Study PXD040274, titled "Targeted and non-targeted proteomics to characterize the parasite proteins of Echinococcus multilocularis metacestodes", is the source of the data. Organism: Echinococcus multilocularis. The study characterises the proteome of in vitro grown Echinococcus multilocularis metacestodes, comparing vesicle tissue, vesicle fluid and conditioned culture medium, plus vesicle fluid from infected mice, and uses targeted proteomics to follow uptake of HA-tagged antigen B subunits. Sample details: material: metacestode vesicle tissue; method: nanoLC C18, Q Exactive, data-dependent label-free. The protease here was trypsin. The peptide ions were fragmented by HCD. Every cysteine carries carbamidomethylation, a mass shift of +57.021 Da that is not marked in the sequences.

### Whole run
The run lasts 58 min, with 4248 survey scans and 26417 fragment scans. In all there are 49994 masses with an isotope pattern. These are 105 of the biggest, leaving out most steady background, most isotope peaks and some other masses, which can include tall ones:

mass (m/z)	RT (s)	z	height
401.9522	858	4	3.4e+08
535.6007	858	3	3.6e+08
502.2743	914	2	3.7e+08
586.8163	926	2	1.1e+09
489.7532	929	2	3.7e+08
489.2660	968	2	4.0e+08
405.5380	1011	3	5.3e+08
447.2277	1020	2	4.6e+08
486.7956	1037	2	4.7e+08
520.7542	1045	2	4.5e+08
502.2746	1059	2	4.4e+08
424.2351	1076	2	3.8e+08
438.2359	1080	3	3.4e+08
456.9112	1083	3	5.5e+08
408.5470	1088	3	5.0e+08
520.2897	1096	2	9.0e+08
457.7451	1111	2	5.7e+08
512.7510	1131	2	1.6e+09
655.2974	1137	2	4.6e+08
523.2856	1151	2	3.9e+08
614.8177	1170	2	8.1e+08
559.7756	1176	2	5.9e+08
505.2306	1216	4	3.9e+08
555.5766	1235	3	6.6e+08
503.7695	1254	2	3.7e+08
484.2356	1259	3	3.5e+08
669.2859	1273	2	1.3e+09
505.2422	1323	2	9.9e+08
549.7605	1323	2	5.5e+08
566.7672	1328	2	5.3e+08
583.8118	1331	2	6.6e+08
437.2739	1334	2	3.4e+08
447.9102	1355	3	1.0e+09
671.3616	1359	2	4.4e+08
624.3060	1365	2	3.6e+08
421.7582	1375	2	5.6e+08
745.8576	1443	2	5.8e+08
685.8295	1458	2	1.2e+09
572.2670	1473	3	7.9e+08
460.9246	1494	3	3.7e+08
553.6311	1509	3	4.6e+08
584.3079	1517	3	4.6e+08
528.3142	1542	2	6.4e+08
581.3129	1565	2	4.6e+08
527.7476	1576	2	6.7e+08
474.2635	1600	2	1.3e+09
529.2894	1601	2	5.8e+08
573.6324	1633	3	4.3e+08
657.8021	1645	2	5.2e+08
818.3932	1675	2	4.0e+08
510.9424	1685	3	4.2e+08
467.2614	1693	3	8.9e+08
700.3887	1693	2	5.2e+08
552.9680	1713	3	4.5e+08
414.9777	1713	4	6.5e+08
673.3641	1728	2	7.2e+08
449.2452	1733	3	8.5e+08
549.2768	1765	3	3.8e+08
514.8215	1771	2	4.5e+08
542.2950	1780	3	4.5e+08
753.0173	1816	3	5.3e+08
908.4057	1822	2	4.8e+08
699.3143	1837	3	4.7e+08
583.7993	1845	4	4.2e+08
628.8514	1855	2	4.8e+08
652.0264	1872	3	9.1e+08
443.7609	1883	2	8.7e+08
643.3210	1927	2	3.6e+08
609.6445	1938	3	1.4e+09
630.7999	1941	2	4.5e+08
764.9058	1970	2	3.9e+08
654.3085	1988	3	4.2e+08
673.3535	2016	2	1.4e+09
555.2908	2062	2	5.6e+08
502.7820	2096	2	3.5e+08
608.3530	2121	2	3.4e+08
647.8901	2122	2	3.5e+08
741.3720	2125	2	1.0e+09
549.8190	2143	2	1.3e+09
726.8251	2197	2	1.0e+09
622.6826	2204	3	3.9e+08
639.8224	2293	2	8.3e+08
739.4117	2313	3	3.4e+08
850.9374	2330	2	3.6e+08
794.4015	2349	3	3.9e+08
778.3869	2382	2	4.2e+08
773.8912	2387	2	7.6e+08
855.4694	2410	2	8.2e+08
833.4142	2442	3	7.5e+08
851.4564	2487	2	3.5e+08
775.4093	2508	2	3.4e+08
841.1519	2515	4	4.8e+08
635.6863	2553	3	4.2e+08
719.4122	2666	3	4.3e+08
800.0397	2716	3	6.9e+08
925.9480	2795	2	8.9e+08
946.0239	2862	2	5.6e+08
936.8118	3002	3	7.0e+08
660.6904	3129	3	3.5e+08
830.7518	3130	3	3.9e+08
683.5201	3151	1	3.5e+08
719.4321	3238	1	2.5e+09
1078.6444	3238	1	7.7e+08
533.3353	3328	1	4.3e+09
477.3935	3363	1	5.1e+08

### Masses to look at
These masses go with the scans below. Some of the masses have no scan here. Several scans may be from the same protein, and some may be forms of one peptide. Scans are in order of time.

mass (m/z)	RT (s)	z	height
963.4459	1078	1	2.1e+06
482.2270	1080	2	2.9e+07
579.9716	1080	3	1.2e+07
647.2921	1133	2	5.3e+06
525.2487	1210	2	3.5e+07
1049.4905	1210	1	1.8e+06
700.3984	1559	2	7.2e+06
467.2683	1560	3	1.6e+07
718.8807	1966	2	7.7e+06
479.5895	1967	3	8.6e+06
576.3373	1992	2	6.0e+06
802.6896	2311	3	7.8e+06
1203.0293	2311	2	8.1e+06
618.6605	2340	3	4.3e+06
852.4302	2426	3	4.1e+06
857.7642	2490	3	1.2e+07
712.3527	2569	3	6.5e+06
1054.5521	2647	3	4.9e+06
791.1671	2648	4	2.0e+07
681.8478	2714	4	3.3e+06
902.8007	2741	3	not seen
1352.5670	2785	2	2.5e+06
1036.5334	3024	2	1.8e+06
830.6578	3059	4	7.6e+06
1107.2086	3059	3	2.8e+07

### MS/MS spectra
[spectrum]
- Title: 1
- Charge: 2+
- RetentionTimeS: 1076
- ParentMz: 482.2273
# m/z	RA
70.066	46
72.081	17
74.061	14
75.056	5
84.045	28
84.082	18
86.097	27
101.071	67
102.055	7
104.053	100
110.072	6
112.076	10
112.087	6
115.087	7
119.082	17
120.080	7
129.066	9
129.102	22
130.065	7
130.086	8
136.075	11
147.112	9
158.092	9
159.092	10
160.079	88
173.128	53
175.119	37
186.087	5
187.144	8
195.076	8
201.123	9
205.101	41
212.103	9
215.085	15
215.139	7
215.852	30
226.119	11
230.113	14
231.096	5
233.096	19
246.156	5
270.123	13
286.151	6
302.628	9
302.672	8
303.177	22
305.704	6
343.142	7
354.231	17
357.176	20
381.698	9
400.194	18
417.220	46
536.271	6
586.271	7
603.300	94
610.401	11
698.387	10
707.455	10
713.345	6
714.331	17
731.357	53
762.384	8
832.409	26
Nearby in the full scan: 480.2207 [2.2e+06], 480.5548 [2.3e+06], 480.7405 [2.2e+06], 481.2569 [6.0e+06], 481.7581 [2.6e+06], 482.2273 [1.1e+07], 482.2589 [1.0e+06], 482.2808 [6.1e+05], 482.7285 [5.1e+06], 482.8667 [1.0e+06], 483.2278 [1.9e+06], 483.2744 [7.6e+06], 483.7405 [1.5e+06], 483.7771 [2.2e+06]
Sequence: MTQWNGAR
Estimated probability: 99%
From: Gelsolin (EmuJ_000882300, A0A068Y9I0)
Assigned peaks: 104.05 immonium M, 603.30 y5, 101.07 immonium Q, 731.36 y6, 417.22 y4, 205.10 a2, 175.12 y1, 84.05 immonium Q-NH3, 832.41 y7, 303.18 y3, 233.10 b2, 400.19 y4-NH3, 714.33 y6-NH3, 215.09 b2-H2O, 74.06 immonium T, 230.11 internal-TQ, 159.09 immonium W, 212.10 internal-TQ-H2O, 129.07 internal-GA, 158.09 y1-NH3, 586.27 y5-NH3, 343.14 b3-H2O, 286.15 y3-NH3, 112.09 immonium R-NH3, 246.16 y2

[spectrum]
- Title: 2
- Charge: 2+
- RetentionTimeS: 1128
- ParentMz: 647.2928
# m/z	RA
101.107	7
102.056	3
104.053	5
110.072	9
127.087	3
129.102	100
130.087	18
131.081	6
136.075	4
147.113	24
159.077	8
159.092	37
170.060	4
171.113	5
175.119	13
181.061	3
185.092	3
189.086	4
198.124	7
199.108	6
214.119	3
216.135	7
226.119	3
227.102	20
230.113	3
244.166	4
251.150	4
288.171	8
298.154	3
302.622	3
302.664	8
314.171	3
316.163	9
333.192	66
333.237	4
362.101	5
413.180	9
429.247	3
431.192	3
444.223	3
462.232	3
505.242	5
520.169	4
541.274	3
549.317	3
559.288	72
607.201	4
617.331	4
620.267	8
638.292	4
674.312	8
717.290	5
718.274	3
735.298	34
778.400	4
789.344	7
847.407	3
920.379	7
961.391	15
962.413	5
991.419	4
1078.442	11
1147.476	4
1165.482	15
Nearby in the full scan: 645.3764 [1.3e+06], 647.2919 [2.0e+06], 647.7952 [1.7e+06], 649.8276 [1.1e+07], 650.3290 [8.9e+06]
Sequence: KSSAMDDPEWK
Estimated probability: 99%
From: Gelsolin (EmuJ_000882300, A0A068Y9I0)
Assigned peaks: 129.10 y1-H2O, 559.29 y4, 333.19 y2, 159.09 immonium W, 735.30 b7, 147.11 y1, 227.10 internal-PE, 130.09 y1-NH3, 961.39 b9, 1165.48 y10, 1078.44 y9, 413.18 internal-PEW, 316.16 y2-NH3, 159.08 internal-SA, 620.27 b6, 674.31 y5, 101.11 a1, 198.12 b2-H2O, 216.14 b2, 920.38 y7, 789.34 y6, 131.08 internal-SA-CO, 199.11 b2-NH3, 505.24 b5, 362.10 internal-MDD, 104.05 immonium M, 717.29 b7-H2O, 991.42 y8, 638.29 precursor-H2O++, 1147.48 b10, 462.23 y3, 718.27 b7-NH3, 444.22 y3-H2O, 541.27 y4-H2O, 102.06 immonium E

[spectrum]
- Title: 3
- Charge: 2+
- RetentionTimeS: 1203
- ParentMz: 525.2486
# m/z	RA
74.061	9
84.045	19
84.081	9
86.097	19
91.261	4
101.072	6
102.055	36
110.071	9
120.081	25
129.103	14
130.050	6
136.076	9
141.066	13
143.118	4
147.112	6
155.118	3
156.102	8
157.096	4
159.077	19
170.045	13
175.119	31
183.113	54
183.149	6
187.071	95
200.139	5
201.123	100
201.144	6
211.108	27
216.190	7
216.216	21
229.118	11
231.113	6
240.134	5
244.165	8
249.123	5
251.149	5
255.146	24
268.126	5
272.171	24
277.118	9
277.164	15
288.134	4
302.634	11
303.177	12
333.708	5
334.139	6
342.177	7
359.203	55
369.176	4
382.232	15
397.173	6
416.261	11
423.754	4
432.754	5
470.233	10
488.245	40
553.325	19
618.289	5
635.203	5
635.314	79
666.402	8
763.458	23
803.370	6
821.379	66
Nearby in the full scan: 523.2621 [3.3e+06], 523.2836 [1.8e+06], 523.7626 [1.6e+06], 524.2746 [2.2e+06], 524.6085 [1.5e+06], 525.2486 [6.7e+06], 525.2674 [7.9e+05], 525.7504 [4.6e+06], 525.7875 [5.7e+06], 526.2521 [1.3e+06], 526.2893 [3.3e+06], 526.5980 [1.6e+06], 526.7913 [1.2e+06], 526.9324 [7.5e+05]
Sequence: EVGEFESPR
Estimated probability: 99%
From: Gelsolin (EmuJ_000882300, A0A068Y9I0)
Assigned peaks: 201.12 a2, 635.31 y5, 821.38 y7, 359.20 y3, 488.25 y4, 102.06 a1, 175.12 y1, 211.11 b2-H2O, 120.08 immonium F, 272.17 y2, 255.15 y2-NH3, 84.05 immonium E-H2O, 129.10 internal-VG-CO, 229.12 b2, 470.23 y4-H2O, 277.12 internal-EF, 342.18 y3-NH3, 803.37 y7-H2O, 397.17 b4-H2O, 334.14 internal-GEF, 249.12 internal-EF-CO, 268.13 b3-H2O, 618.29 y5-NH3, 157.10 internal-VG
Likely co-fragmented peptide: GETPLHLGAR, charge 2, m/z 525.79; its peaks: 187.07 b2, 303.18 y3, 416.26 y4, 666.40 y6, 763.46 y7

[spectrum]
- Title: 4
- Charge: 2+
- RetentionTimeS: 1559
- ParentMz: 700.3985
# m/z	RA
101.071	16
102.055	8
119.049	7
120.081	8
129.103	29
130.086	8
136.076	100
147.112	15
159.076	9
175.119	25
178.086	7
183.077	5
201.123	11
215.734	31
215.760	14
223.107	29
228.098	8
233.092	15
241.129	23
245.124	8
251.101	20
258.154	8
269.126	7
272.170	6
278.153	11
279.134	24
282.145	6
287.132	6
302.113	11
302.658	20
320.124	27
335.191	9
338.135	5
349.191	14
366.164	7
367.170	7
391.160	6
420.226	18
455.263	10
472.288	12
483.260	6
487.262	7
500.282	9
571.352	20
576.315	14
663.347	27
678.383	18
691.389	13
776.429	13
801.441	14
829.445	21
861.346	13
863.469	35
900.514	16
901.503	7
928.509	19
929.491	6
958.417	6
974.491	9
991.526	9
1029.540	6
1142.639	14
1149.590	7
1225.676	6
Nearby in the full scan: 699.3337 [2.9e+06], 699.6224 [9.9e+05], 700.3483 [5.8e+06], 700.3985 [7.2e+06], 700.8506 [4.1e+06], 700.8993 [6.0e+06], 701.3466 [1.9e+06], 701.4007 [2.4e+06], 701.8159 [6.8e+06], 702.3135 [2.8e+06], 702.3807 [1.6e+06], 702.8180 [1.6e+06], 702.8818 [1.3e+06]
Sequence: TRIEVTEVPISR
Estimated probability: 99%
From: Gelsolin (EmuJ_000882300, A0A068Y9I0)
Assigned peaks: 175.12 y1, 241.13 b2-NH3, 829.45 b7, 571.35 y5, 928.51 b8, 900.51 y8, 1142.64 y10, 801.44 y7, 691.39 precursor-H2O++, 472.29 y4, 455.26 y4-NH3, 500.28 b4, 102.06 immonium E, 258.15 b2, 245.12 y2-NH3, 483.26 b4-NH3, 1225.68 b11
Likely co-fragmented peptide: YSSAQSLSGVAAMK, charge 2, m/z 700.35; its peaks: 147.11 y1, 251.10 b2, 278.15 y2, 338.14 b3, 349.19 y3, 420.23 y4, 576.32 y6, 663.35 y7, 776.43 y8, 863.47 y9, 991.53 y10, 1149.59 y12

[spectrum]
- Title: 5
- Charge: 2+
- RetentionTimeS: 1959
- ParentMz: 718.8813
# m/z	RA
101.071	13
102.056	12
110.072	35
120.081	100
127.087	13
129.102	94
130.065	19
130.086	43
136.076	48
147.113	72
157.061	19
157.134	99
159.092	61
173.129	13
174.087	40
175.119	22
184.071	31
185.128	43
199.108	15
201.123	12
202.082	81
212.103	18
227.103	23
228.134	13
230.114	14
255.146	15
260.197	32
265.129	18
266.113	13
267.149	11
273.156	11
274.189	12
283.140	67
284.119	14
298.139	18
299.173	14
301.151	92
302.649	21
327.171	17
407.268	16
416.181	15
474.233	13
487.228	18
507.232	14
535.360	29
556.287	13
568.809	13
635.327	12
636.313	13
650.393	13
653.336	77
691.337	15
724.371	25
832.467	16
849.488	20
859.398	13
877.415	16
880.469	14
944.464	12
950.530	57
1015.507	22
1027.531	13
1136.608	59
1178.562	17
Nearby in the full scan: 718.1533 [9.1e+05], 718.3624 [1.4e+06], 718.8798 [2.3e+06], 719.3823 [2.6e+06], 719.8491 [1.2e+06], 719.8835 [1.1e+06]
Sequence: NSVWTQADKFLK
Estimated probability: 99%
From: Gelsolin (EmuJ_000882300, A0A068Y9I0)
Assigned peaks: 120.08 immonium F, 129.10 y1-H2O, 301.15 b3, 202.08 b2, 147.11 y1, 283.14 b3-H2O, 159.09 immonium W, 1136.61 y9, 950.53 y8, 130.09 y1-NH3, 174.09 a2, 260.20 y2, 184.07 b2-H2O, 535.36 y4, 849.49 y7, 212.10 internal-TQ-H2O, 487.23 b4, 407.27 y3, 230.11 internal-TQ, 650.39 y5, 101.07 immonium Q, 474.23 internal-SVWT, 568.81 y9++, 273.16 a3

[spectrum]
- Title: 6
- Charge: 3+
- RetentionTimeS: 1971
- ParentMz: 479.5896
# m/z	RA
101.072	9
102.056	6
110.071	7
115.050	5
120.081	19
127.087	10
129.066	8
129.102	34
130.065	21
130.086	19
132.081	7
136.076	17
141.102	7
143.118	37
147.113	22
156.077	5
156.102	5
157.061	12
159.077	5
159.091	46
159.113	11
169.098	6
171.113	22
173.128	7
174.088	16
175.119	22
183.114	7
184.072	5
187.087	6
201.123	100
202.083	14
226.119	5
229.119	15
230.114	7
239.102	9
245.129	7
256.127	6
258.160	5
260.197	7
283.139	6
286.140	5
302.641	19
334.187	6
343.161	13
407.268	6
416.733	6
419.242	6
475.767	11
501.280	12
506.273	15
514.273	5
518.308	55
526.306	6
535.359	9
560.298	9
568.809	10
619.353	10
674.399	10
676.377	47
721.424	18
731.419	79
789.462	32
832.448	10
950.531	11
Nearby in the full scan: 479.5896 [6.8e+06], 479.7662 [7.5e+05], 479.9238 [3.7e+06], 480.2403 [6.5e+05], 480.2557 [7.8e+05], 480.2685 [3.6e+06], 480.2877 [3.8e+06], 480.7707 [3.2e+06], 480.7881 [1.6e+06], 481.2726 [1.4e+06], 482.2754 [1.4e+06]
The same neutral mass as scan 5, at another charge and at about the same time. Recurring here: scan 5's b2, y1, y2, y3, y4, y8 and y9++.
Sequence: NSVWTQADKFLK
Estimated probability: 99%
From: Gelsolin (EmuJ_000882300, A0A068Y9I0)
Assigned peaks: 159.09 immonium W, 129.10 y1-H2O, 147.11 y1, 120.08 immonium F, 130.09 y1-NH3, 721.42 y6, 174.09 a2, 202.08 b2, 950.53 y8, 475.77 y8++, 568.81 y9++, 535.36 y4, 101.07 immonium Q, 560.30 y9-NH3++, 260.20 y2, 283.14 b3-H2O, 416.73 y7-NH3++, 407.27 y3, 184.07 b2-H2O
Likely co-fragmented peptide: DLGGVPFVR, charge 2, m/z 480.27; its peaks: 175.12 y1, 229.12 b2, 286.14 b3, 343.16 b4, 518.31 y4, 674.40 y6, 731.42 y7

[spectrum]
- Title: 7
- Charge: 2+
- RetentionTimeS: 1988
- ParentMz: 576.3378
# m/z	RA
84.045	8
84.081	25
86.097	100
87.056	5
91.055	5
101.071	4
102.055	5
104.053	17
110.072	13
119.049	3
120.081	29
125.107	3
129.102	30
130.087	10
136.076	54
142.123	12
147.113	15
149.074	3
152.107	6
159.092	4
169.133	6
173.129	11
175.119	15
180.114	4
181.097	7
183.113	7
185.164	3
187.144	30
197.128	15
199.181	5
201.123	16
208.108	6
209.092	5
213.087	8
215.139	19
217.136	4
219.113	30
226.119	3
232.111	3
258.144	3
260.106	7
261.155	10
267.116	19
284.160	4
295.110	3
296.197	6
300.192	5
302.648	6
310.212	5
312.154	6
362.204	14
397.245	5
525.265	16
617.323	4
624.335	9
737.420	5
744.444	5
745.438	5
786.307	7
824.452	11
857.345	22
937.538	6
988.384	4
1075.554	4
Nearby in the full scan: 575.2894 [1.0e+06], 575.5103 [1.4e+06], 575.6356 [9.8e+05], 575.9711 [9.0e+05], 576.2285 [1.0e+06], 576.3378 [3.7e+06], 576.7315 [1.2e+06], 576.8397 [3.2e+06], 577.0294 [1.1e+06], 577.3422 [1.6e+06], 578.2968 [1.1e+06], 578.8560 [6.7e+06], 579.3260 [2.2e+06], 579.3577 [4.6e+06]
Sequence: LTLSLVYTNK
Estimated probability: 99%
From: Gelsolin (EmuJ_000882300, A0A068Y9I0)
Assigned peaks: 86.10 immonium L/I, 136.08 immonium Y, 187.14 a2, 129.10 y1-H2O, 84.08 immonium K-NH3, 215.14 b2, 525.27 y4, 201.12 internal-LS, 147.11 y1, 197.13 b2-H2O, 362.20 y3, 173.13 internal-LS-CO, 824.45 y7, 261.16 y2, 130.09 y1-NH3, 624.34 y5, 183.11 internal-LS-H2O, 937.54 y8, 397.25 b4-H2O, 737.42 y6, 310.21 b3-H2O, 300.19 internal-SLV, 87.06 immonium N

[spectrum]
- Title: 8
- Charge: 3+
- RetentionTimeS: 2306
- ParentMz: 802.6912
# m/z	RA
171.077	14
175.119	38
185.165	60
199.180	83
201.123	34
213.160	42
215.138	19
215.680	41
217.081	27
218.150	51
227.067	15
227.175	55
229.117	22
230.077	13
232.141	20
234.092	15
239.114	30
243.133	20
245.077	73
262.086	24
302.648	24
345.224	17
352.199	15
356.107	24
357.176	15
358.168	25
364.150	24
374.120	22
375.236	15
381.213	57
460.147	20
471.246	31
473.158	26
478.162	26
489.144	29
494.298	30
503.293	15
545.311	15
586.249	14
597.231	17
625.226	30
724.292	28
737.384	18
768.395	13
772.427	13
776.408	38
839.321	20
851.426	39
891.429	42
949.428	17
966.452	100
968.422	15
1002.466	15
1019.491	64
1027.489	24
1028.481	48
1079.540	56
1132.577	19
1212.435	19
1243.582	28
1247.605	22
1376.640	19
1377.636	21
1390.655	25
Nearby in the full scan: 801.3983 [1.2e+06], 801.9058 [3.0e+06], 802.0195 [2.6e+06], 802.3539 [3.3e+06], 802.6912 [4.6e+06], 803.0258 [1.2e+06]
Sequence: CTSEFVDEEDLLDNNELYAK with an M+2 precursor
Estimated probability: 99%
From: Gelsolin (EmuJ_000882300, A0A068Y9I0)
Assigned peaks: 966.45 y8, 381.21 y3, 1079.54 y9, 218.15 y2, 1028.48 y17++, 851.43 y7, 201.12 y2-NH3, 471.25 internal-EDLL, 625.23 b5, 494.30 y4, 489.14 internal-DEED, 724.29 b6, 478.16 b4, 356.11 internal-DEE-H2O, 262.09 b2, 364.15 internal-SEF, 374.12 internal-DEE, 460.15 b4-H2O, 839.32 b7, 1212.44 b10, 737.38 y6, 949.43 y8-NH3, 597.23 a5, 234.09 a2, 357.18 internal-NEL

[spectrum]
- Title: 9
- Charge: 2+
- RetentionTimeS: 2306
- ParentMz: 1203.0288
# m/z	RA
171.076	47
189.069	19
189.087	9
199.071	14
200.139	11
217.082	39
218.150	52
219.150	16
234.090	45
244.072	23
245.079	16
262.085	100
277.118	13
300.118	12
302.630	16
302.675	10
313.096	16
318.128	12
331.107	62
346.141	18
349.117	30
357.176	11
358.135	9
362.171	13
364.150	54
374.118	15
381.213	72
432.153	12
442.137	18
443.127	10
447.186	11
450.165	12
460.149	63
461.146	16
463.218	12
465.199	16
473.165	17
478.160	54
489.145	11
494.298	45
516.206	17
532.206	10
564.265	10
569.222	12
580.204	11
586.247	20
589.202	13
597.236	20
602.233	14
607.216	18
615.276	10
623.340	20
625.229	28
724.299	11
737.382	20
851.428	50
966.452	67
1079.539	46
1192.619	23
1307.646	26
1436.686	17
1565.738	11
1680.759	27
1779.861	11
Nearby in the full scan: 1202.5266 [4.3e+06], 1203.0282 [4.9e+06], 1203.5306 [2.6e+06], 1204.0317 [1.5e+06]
Sequence: CTSEFVDEEDLLDNNELYAK with an M+1 precursor
Estimated probability: 99%
From: Gelsolin (EmuJ_000882300, A0A068Y9I0)
Assigned peaks: 262.09 b2, 381.21 y3, 966.45 y8, 460.15 b4-H2O, 331.11 b3-H2O, 478.16 b4, 364.15 internal-SEF, 218.15 y2, 851.43 y7, 171.08 internal-TS-H2O, 1079.54 y9, 494.30 y4, 234.09 a2, 217.08 internal-SE, 349.12 b3, 625.23 b5, 1680.76 y14, 1307.65 y11, 244.07 b2-H2O, 1192.62 y10, 597.24 a5, 623.34 y5, 737.38 y6, 607.22 b5-H2O, 346.14 internal-SEF-H2O, 473.17 internal-DNNE, 1436.69 y12, 465.20 internal-TSEF, 374.12 internal-DEE, 199.07 internal-SE-H2O, 362.17 internal-FVD, 277.12 internal-EF, 318.13 internal-TSE, 463.22 internal-SEFV, 300.12 internal-TSE-H2O, 450.17 a4, 489.15 internal-DEED, 724.30 b6, 200.14 y2-H2O, 1565.74 y13, 357.18 internal-NEL, 358.14 internal-NNE, 189.09 internal-TS

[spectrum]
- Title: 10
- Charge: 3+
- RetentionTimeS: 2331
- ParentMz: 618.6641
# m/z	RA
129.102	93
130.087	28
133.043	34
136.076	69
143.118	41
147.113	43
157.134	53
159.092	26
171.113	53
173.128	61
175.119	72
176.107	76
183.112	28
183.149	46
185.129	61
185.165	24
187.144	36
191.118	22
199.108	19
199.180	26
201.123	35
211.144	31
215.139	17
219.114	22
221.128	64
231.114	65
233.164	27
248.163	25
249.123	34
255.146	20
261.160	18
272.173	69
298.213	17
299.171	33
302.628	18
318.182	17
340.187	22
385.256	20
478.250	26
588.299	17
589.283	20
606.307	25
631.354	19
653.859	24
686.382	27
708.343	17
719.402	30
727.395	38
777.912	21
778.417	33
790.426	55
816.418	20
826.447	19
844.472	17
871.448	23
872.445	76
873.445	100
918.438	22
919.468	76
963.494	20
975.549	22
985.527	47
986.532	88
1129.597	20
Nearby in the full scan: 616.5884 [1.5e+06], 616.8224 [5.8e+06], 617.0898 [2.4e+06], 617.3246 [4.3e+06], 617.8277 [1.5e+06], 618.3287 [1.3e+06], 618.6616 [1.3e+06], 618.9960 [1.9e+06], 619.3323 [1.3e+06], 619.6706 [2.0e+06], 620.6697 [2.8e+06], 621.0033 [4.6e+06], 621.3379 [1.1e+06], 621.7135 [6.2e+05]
Sequence: VAQVMALLNENLVM(+15.99)HR
Estimated probability: 40%
Other candidates: VAQVM(+15.99)ALLNENLVMHR (20%)
From: Gelsolin (EmuJ_000882300, A0A068Y9I0), if the peptide is right
Assigned peaks (first sequence): 175.12 y1, 171.11 b2, 143.12 a2, 299.17 b3, 778.42 y13++

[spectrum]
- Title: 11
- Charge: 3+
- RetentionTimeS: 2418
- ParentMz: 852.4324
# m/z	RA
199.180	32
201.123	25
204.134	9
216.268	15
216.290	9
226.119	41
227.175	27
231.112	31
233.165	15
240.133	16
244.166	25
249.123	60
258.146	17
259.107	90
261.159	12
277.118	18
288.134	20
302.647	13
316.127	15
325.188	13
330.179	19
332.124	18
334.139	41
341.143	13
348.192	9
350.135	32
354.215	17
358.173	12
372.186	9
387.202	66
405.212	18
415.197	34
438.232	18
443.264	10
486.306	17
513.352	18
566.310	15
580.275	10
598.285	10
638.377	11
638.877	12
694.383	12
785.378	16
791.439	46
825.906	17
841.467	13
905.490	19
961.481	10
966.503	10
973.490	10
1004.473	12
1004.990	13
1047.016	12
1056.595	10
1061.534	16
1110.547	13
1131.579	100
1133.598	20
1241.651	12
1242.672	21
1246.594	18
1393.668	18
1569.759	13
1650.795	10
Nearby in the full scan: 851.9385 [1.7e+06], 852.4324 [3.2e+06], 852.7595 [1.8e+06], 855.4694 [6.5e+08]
Sequence: EFGVLSGNVGSLFDPENPQKYQK with an M+2 precursor
Estimated probability: 80%
Other candidates: EFGVLSGN(+0.98)VGSLFDPENPQKYQK with an M+1 precursor (5%)
From: Gelsolin (EmuJ_000882300, A0A068Y9I0)
Assigned peaks (first sequence): 1131.58 y9, 259.11 b2-H2O, 249.12 a2, 791.44 y6, 226.12 internal-PQ, 334.14 b3, 415.20 b4-H2O, 201.12 internal-LS, 905.49 y7, 330.18 internal-SLF-H2O, 1246.59 y10, 438.23 y3, 1393.67 y11, 405.21 internal-GSLF, 277.12 b2, 825.91 y14++, 258.15 y2-NH3, 316.13 b3-H2O, 233.17 internal-LF-CO, 1110.55 y20++, 341.14 internal-PEN, 358.17 internal-SGNV, 694.38 y5, 261.16 internal-LF, 1004.47 y18++, 1650.80 y14, 372.19 internal-LSGN, 348.19 internal-SLF

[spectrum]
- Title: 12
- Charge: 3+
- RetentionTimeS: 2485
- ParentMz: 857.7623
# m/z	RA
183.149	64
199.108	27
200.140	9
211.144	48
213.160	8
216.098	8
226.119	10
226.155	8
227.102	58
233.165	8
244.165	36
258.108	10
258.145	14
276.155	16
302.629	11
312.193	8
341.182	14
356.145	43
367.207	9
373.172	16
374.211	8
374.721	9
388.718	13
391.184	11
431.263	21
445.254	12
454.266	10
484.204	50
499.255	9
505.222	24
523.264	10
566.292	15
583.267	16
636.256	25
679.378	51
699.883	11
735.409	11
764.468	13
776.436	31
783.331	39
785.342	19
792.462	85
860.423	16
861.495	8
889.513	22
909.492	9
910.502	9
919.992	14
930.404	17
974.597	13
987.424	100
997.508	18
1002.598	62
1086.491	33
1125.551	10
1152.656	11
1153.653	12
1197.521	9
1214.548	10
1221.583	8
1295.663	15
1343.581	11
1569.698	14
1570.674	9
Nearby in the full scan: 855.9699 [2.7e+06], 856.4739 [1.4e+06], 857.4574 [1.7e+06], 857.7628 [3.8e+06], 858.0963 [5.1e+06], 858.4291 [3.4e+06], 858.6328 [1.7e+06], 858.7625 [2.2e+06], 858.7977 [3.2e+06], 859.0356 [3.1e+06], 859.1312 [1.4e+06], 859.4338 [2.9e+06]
Sequence: LPDKGPAIPLPEEQVGFFMNDEK
Estimated probability: 99%
From: Gelsolin (EmuJ_000882300, A0A068Y9I0)
Assigned peaks: 987.42 y8, 792.46 b8, 183.15 a2, 1002.60 b10, 227.10 internal-PE, 679.38 b7, 484.20 internal-PEEQ, 211.14 b2, 356.15 internal-PEE, 783.33 y6, 1086.49 y9, 199.11 internal-PE-CO, 636.26 y5, 505.22 y4, 889.51 b9, 785.34 y13++, 930.40 y7, 276.16 y2, 583.27 internal-PEEQV, 373.17 y3-H2O, 566.29 internal-PDKGPA, 1569.70 y13, 341.18 internal-PDK, 258.15 y2-H2O, 764.47 a8, 974.60 a10, 445.25 b9++, 391.18 y3, 1343.58 y11, 454.27 b4, 1214.55 y10, 258.11 internal-EQ, 226.12 internal-GPA, 1197.52 y10-NH3

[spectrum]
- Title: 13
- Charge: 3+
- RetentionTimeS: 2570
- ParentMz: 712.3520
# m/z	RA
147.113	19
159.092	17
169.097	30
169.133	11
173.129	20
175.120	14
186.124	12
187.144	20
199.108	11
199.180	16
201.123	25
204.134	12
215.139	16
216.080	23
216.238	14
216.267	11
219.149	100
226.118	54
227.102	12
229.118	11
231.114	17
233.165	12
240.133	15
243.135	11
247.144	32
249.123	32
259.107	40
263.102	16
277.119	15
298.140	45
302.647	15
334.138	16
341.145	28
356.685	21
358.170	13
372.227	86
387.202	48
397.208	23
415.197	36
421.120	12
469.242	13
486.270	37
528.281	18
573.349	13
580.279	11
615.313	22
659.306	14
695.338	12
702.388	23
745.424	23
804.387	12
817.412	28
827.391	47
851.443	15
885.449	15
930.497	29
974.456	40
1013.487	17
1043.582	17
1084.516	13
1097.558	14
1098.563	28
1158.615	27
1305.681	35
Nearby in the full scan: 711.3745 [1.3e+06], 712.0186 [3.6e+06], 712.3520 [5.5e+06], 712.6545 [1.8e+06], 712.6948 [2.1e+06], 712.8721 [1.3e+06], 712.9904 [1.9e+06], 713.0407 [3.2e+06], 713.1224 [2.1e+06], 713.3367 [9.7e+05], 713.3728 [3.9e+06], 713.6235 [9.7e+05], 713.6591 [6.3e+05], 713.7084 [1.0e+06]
Sequence: EFGVLSGNVGSLFDPENPQK with an M+1 precursor
Estimated probability: 99%
From: Gelsolin (EmuJ_000882300, A0A068Y9I0)
Assigned peaks: 372.23 y3, 827.39 y7, 259.11 b2-H2O, 974.46 y8, 486.27 y4, 415.20 b4-H2O, 249.12 a2, 341.15 internal-PEN, 615.31 y5, 356.69 y6++, 147.11 y1, 528.28 b5-H2O, 334.14 b3, 885.45 b9-H2O, 277.12 b2, 469.24 y4-NH3, 358.17 internal-SGNV, 695.34 y6-NH3, 804.39 b8

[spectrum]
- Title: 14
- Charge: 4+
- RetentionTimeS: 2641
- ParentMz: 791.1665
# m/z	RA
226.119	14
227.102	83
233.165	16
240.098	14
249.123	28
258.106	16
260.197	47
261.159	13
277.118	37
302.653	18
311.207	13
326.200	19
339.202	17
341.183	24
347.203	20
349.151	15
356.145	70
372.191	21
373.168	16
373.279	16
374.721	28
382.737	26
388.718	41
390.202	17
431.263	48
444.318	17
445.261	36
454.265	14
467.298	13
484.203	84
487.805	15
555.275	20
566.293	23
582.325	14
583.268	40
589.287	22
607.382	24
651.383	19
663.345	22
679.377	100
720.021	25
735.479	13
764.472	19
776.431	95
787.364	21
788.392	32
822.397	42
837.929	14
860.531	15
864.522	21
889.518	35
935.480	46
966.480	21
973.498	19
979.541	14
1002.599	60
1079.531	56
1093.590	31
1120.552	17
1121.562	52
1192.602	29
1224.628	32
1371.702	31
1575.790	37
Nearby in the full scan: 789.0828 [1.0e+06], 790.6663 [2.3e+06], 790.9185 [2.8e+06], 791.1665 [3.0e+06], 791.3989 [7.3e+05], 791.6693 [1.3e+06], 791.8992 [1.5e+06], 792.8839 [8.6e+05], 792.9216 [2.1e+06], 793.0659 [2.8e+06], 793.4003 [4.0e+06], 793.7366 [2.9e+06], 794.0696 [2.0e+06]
Sequence: LPDKGPAIPLPEEQVGFFMNDEKYAILK with an M+2 precursor
Estimated probability: 65%
Other candidates: LPDKGPAPILPEEQVGFFMNDEKYAILK with an M+2 precursor (30%)
From: Gelsolin (EmuJ_000882300, A0A068Y9I0), if the peptide is right
Assigned peaks (first sequence): 679.38 b7, 484.20 internal-PEEQ, 356.15 internal-PEE, 1002.60 b10, 1079.53 y18++, 260.20 y2, 1575.79 y13, 445.26 b9++, 889.52 b9, 1224.63 y10, 788.39 y13++, 1093.59 y9, 1371.70 y11, 720.02 y18+++, 607.38 y5, 341.18 internal-PDK, 566.29 internal-PDKGPA, 966.48 y16++, 864.52 y7, 651.38 a7, 444.32 y4, 339.20 internal-GPAI, 373.28 y3, 979.54 y8, 837.93 y14++, 454.27 b4, 226.12 internal-GPA, 735.48 y6

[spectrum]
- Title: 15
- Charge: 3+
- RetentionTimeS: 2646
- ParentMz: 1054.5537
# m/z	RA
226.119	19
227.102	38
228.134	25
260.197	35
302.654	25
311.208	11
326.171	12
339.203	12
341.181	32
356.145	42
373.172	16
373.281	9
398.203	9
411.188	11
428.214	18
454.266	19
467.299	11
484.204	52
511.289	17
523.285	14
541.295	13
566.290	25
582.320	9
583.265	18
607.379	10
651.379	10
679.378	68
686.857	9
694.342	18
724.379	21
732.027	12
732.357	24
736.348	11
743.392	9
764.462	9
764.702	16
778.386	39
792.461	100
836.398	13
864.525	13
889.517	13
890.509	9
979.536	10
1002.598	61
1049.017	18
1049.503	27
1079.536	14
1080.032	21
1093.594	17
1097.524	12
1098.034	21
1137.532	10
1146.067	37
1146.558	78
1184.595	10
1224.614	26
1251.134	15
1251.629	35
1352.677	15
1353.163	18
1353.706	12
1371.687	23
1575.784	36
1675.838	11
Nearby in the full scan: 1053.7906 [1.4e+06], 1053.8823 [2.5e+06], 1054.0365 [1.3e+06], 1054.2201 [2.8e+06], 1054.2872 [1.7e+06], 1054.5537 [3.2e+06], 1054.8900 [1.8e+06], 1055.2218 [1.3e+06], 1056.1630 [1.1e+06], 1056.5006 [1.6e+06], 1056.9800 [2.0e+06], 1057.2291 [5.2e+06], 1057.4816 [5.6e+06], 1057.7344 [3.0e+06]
Sequence: LPDKGPAIPLPEEQVGFFMNDEKYAILK with an M+2 precursor
Estimated probability: 99%
From: Gelsolin (EmuJ_000882300, A0A068Y9I0)
Assigned peaks: 792.46 b8, 679.38 b7, 1002.60 b10, 484.20 internal-PEEQ, 356.15 internal-PEE, 1575.78 y13, 260.20 y2, 341.18 internal-PDK, 1224.61 y10, 566.29 internal-PDKGPA, 1371.69 y11, 1080.03 y18++ M+1, 226.12 internal-GPA, 454.27 b4, 694.34 internal-PLPEEQ, 511.29 b5, 1093.59 y9, 373.17 internal-DEK, 1079.54 y18++, 864.53 y7, 889.52 b9, 326.17 b3, 1353.71 y24++, 339.20 internal-GPAI, 607.38 y5, 979.54 y8, 1184.60 y20++, 651.38 a7, 398.20 internal-PDKG, 764.46 a8, 743.39 b14++, 373.28 y3

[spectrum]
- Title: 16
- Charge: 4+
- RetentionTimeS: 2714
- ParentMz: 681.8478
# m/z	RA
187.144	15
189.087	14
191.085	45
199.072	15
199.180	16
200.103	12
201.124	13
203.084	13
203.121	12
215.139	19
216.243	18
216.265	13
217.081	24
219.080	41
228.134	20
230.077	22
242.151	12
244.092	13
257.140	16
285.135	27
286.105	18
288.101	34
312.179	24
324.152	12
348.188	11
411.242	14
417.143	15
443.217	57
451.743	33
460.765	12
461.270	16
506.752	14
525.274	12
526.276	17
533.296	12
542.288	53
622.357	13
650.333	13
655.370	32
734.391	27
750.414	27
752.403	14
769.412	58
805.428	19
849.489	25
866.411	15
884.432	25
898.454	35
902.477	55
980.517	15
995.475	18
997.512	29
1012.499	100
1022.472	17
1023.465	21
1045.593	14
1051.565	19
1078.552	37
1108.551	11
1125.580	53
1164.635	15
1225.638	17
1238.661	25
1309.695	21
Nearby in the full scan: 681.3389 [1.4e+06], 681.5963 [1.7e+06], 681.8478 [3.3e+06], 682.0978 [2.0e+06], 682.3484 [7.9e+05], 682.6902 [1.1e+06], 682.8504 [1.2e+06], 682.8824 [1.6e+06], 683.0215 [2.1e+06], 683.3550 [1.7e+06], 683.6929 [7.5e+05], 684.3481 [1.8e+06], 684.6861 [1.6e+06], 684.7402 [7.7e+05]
Sequence: MSSEPPEKVAQVMALLNENLVMHR with an M+1 precursor
Estimated probability: 90%
From: Gelsolin (EmuJ_000882300, A0A068Y9I0)
Assigned peaks: 1012.50 y8, 769.41 y6, 443.22 y3, 542.29 y4, 1125.58 y9, 191.09 a2, 219.08 b2, 898.45 y7, 288.10 b3-H2O, 655.37 y5, 1238.66 y10, 217.08 internal-SE, 312.18 y2, 1309.70 y11, 228.13 internal-QV, 995.48 y8-NH3, 257.14 y6+++, 199.07 internal-SE-H2O, 417.14 b4-H2O, 506.75 y8++, 189.09 internal-SE-CO, 622.36 internal-PPEKVA, 203.08 internal-MA, 244.09 internal-NE, 200.10 internal-AQ, 324.15 internal-EPP, 1108.55 y9-NH3

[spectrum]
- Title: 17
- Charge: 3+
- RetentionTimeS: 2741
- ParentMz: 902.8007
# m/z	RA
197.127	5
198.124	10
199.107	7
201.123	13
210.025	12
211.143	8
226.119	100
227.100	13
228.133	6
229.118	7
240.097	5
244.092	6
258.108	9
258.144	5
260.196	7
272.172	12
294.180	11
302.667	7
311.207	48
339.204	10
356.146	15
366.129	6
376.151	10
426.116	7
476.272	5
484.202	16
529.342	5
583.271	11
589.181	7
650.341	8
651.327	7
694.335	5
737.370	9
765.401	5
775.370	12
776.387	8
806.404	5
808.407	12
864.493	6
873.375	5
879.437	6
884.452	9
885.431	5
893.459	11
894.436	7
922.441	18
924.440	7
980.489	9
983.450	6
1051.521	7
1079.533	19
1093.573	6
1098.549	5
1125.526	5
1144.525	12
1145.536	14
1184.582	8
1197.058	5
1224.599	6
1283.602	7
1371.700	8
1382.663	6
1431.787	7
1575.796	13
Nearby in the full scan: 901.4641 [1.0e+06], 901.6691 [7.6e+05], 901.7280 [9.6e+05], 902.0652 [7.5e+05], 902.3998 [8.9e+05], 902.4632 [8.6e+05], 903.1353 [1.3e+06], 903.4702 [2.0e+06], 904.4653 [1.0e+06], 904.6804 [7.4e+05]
Sequence: GPAIPLPEEQVGFFMNDEKYAILK
Estimated probability: 90%
From: Gelsolin (EmuJ_000882300, A0A068Y9I0)
Assigned peaks: 226.12 b3, 311.21 a4, 1079.53 y18++, 484.20 internal-PEEQ, 356.15 internal-PEE, 1575.80 y13, 583.27 internal-PEEQV, 893.46 y15-NH3++, 339.20 b4, 198.12 a3, 1371.70 y11, 1184.58 y20++, 260.20 y2, 1093.57 y9

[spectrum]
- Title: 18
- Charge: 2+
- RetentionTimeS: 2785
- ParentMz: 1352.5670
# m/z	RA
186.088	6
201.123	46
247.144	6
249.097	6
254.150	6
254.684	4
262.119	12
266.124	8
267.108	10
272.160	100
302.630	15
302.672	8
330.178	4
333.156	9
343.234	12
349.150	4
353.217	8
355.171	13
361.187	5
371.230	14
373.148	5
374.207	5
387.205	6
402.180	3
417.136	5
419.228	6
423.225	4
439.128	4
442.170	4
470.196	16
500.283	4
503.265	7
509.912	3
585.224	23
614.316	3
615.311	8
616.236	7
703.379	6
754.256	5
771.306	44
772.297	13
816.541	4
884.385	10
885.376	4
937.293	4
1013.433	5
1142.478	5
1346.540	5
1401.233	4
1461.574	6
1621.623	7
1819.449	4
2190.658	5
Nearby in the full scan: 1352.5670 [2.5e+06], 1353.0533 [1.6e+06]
Sequence: SIAVFNAGCYCDGFEEIWDDAQH
Estimated probability: 90%
From: Gelsolin (EmuJ_000882300, A0A068Y9I0)
Assigned peaks: 272.16 b3, 201.12 b2, 771.31 y6, 585.22 y5, 470.20 y4, 371.23 b4, 355.17 y3, 262.12 internal-FN, 343.23 a4, 884.39 y7, 267.11 y2-NH3, 333.16 internal-FNA, 266.12 y2-H2O, 353.22 b4-H2O, 615.31 b6-NH3, 1621.62 y13, 186.09 internal-NA, 703.38 b7, 254.15 b3-H2O, 247.14 internal-VF, 1461.57 y12, 361.19 internal-VFN, 1346.54 y11, 1013.43 y8, 1142.48 y9, 439.13 internal-YCD, 500.28 b5-H2O

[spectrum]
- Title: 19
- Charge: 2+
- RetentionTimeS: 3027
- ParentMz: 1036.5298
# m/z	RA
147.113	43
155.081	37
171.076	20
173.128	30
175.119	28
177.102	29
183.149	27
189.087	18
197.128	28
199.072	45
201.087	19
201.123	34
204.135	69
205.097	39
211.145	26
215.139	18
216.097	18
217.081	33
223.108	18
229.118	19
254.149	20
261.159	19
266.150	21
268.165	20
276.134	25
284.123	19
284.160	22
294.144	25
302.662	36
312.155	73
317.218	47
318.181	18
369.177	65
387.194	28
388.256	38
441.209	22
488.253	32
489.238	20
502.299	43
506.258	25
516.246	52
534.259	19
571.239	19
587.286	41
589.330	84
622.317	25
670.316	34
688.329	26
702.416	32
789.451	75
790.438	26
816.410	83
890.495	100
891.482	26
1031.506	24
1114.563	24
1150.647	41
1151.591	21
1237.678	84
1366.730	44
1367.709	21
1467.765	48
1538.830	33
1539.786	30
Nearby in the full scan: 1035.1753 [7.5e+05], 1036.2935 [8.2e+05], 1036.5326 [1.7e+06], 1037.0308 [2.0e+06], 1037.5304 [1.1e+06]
Sequence: ESLGFATESLFTSLSNALGK
Estimated probability: 99%
From: Scy1 protein 2 (EmuJ_001185650, A0A068XUL1)
Assigned peaks: 890.50 y9, 589.33 y6, 1237.68 y12, 789.45 y8, 312.16 b3-H2O, 204.14 y2, 369.18 b4-H2O, 516.25 b5-H2O, 1467.77 y14, 317.22 y3, 199.07 b2-H2O, 1366.73 y13, 147.11 y1, 502.30 y5, 587.29 b6-H2O, 1150.65 y11, 205.10 internal-GF, 388.26 y4, 201.12 internal-SL, 217.08 b2, 702.42 y7, 173.13 internal-SL-CO, 177.10 internal-GF-CO, 688.33 b7-H2O, 506.26 a5, 276.13 internal-GFA, 534.26 b5, 261.16 internal-LF, 189.09 a2, 318.18 internal-LGF

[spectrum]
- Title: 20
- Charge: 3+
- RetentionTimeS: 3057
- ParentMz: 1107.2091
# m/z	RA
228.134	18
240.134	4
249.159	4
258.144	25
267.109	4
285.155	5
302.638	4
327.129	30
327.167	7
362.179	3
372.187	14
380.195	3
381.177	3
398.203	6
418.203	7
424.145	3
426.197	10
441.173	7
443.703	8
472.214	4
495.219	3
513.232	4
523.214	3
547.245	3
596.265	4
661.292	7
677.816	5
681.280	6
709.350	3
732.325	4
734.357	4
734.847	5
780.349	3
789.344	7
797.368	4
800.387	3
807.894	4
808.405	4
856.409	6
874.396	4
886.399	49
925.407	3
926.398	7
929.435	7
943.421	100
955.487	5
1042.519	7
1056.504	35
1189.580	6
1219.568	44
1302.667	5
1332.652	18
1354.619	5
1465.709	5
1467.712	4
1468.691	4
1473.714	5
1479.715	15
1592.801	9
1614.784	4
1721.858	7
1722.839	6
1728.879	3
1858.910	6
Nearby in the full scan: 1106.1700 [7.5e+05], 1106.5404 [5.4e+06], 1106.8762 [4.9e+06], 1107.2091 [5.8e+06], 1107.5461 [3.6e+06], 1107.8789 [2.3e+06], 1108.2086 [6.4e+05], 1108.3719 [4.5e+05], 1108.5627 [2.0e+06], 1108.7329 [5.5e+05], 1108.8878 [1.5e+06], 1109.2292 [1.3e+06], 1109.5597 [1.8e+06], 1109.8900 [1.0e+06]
Sequence: SGINPNDVSFVDTLHELFIYIGPGANENER with an M+2 precursor
Estimated probability: 99%
From: Gelsolin (EmuJ_000882300, A0A068Y9I0)
Assigned peaks: 943.42 y9, 886.40 y8, 1219.57 y11, 1056.50 y10, 327.13 internal-PND, 258.14 b3, 228.13 internal-IN, 1332.65 y12, 1479.72 y13, 372.19 b4, 426.20 internal-PNDV, 1592.80 y14, 443.70 y8++, 926.40 y9-NH3, 1721.86 y15, 661.29 y5, 441.17 internal-NPND, 789.34 y7, 418.20 y3, 1858.91 y16, 681.28 b7-NH3, 1473.71 y26++, 285.16 internal-GIN, 267.11 internal-HE, 240.13 b3-H2O, 732.33 y6, 513.23 internal-PNDVS, 472.21 y9++, 380.20 internal-LHE, 925.41 y9-H2O, 362.18 internal-LHE-H2O, 780.35 b8-NH3, 547.25 y4

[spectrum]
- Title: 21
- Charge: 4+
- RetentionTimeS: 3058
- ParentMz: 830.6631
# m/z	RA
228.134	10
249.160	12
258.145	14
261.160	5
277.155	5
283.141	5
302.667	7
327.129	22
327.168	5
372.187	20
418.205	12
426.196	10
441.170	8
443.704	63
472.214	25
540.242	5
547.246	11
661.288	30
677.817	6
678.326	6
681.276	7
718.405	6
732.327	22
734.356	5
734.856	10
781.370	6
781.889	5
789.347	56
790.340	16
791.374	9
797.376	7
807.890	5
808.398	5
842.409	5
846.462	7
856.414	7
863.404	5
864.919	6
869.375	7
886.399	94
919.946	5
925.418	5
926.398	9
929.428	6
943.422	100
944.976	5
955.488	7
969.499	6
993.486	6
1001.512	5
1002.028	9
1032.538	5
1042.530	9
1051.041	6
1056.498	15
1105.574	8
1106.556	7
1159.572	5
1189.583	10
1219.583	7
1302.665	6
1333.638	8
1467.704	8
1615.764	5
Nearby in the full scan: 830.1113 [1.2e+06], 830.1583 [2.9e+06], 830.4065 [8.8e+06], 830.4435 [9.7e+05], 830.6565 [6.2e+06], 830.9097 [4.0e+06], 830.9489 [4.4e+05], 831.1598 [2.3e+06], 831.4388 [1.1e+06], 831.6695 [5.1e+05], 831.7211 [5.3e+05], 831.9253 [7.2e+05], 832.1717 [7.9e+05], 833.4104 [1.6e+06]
Sequence: SGINPNDVSFVDTLHELFIYIGPGANENER with an M+2 precursor
Estimated probability: 99%
From: Gelsolin (EmuJ_000882300, A0A068Y9I0)
Assigned peaks: 943.42 y9, 886.40 y8, 443.70 y8++, 789.35 y7, 661.29 y5, 472.21 y9++, 327.13 internal-PND, 732.33 y6, 372.19 b4, 1056.50 y10, 258.15 b3, 249.16 internal-IY-CO, 418.21 y3, 547.25 y4, 426.20 internal-PNDV, 228.13 internal-IN, 926.40 y9-NH3, 441.17 internal-NPND, 681.28 b7-NH3, 869.38 y8-NH3, 797.38 b8, 993.49 b18++, 808.40 y29++++, 277.16 internal-IY, 925.42 y9-H2O, 283.14 internal-GPGA, 919.95 b17++, 863.40 b16++, 261.16 internal-LF

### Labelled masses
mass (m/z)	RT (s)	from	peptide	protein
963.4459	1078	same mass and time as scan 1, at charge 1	MTQWNGAR	Gelsolin (A0A068Y9I0)
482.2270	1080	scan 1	MTQWNGAR	Gelsolin (A0A068Y9I0)
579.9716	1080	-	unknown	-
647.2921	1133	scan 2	KSSAMDDPEWK	Gelsolin (A0A068Y9I0)
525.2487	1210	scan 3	EVGEFESPR	Gelsolin (A0A068Y9I0)
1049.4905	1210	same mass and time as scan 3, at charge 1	EVGEFESPR	Gelsolin (A0A068Y9I0)
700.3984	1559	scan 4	TRIEVTEVPISR	Gelsolin (A0A068Y9I0)
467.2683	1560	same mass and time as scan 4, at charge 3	TRIEVTEVPISR	Gelsolin (A0A068Y9I0)
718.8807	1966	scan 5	NSVWTQADKFLK	Gelsolin (A0A068Y9I0)
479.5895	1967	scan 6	NSVWTQADKFLK	Gelsolin (A0A068Y9I0)
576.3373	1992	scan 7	LTLSLVYTNK	Gelsolin (A0A068Y9I0)
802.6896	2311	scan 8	CTSEFVDEEDLLDNNELYAK with an M+2 precursor	Gelsolin (A0A068Y9I0)
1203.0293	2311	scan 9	CTSEFVDEEDLLDNNELYAK with an M+1 precursor	Gelsolin (A0A068Y9I0)
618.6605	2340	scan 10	VAQVMALLNENLVM(+15.99)HR (only a guess)	Gelsolin (A0A068Y9I0), if the peptide is right
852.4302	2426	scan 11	EFGVLSGNVGSLFDPENPQKYQK with an M+2 precursor (uncertain)	Gelsolin (A0A068Y9I0)
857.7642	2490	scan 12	LPDKGPAIPLPEEQVGFFMNDEK	Gelsolin (A0A068Y9I0)
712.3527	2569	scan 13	EFGVLSGNVGSLFDPENPQK with an M+1 precursor	Gelsolin (A0A068Y9I0)
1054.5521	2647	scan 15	LPDKGPAIPLPEEQVGFFMNDEKYAILK with an M+2 precursor	Gelsolin (A0A068Y9I0)
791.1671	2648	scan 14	LPDKGPAIPLPEEQVGFFMNDEKYAILK with an M+2 precursor (uncertain)	Gelsolin (A0A068Y9I0), if the peptide is right
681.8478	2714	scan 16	MSSEPPEKVAQVMALLNENLVMHR with an M+1 precursor	Gelsolin (A0A068Y9I0)
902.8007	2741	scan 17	GPAIPLPEEQVGFFMNDEKYAILK	Gelsolin (A0A068Y9I0)
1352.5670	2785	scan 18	SIAVFNAGCYCDGFEEIWDDAQH	Gelsolin (A0A068Y9I0)
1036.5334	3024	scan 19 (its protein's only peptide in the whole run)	ESLGFATESLFTSLSNALGK	Scy1 protein 2 (A0A068XUL1) (rests on one peptide)
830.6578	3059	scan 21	SGINPNDVSFVDTLHELFIYIGPGANENER with an M+2 precursor	Gelsolin (A0A068Y9I0)
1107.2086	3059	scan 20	SGINPNDVSFVDTLHELFIYIGPGANENER with an M+2 precursor	Gelsolin (A0A068Y9I0)

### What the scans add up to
- Scans 1, 2, 3, 4, 5, 6, 7, 8, 9, 11, 12, 13, 15, 16, 17, 18, 20 and 21: 15 peptides of Gelsolin (EmuJ_000882300, A0A068Y9I0). These scans cover residues 21-31, 46-73, 97-129, 136-158, 170-181, 198-205, 229-248, 280-289, 293-334 and 342-364 of its 364 residues. Scans 10 and 14 may belong here too.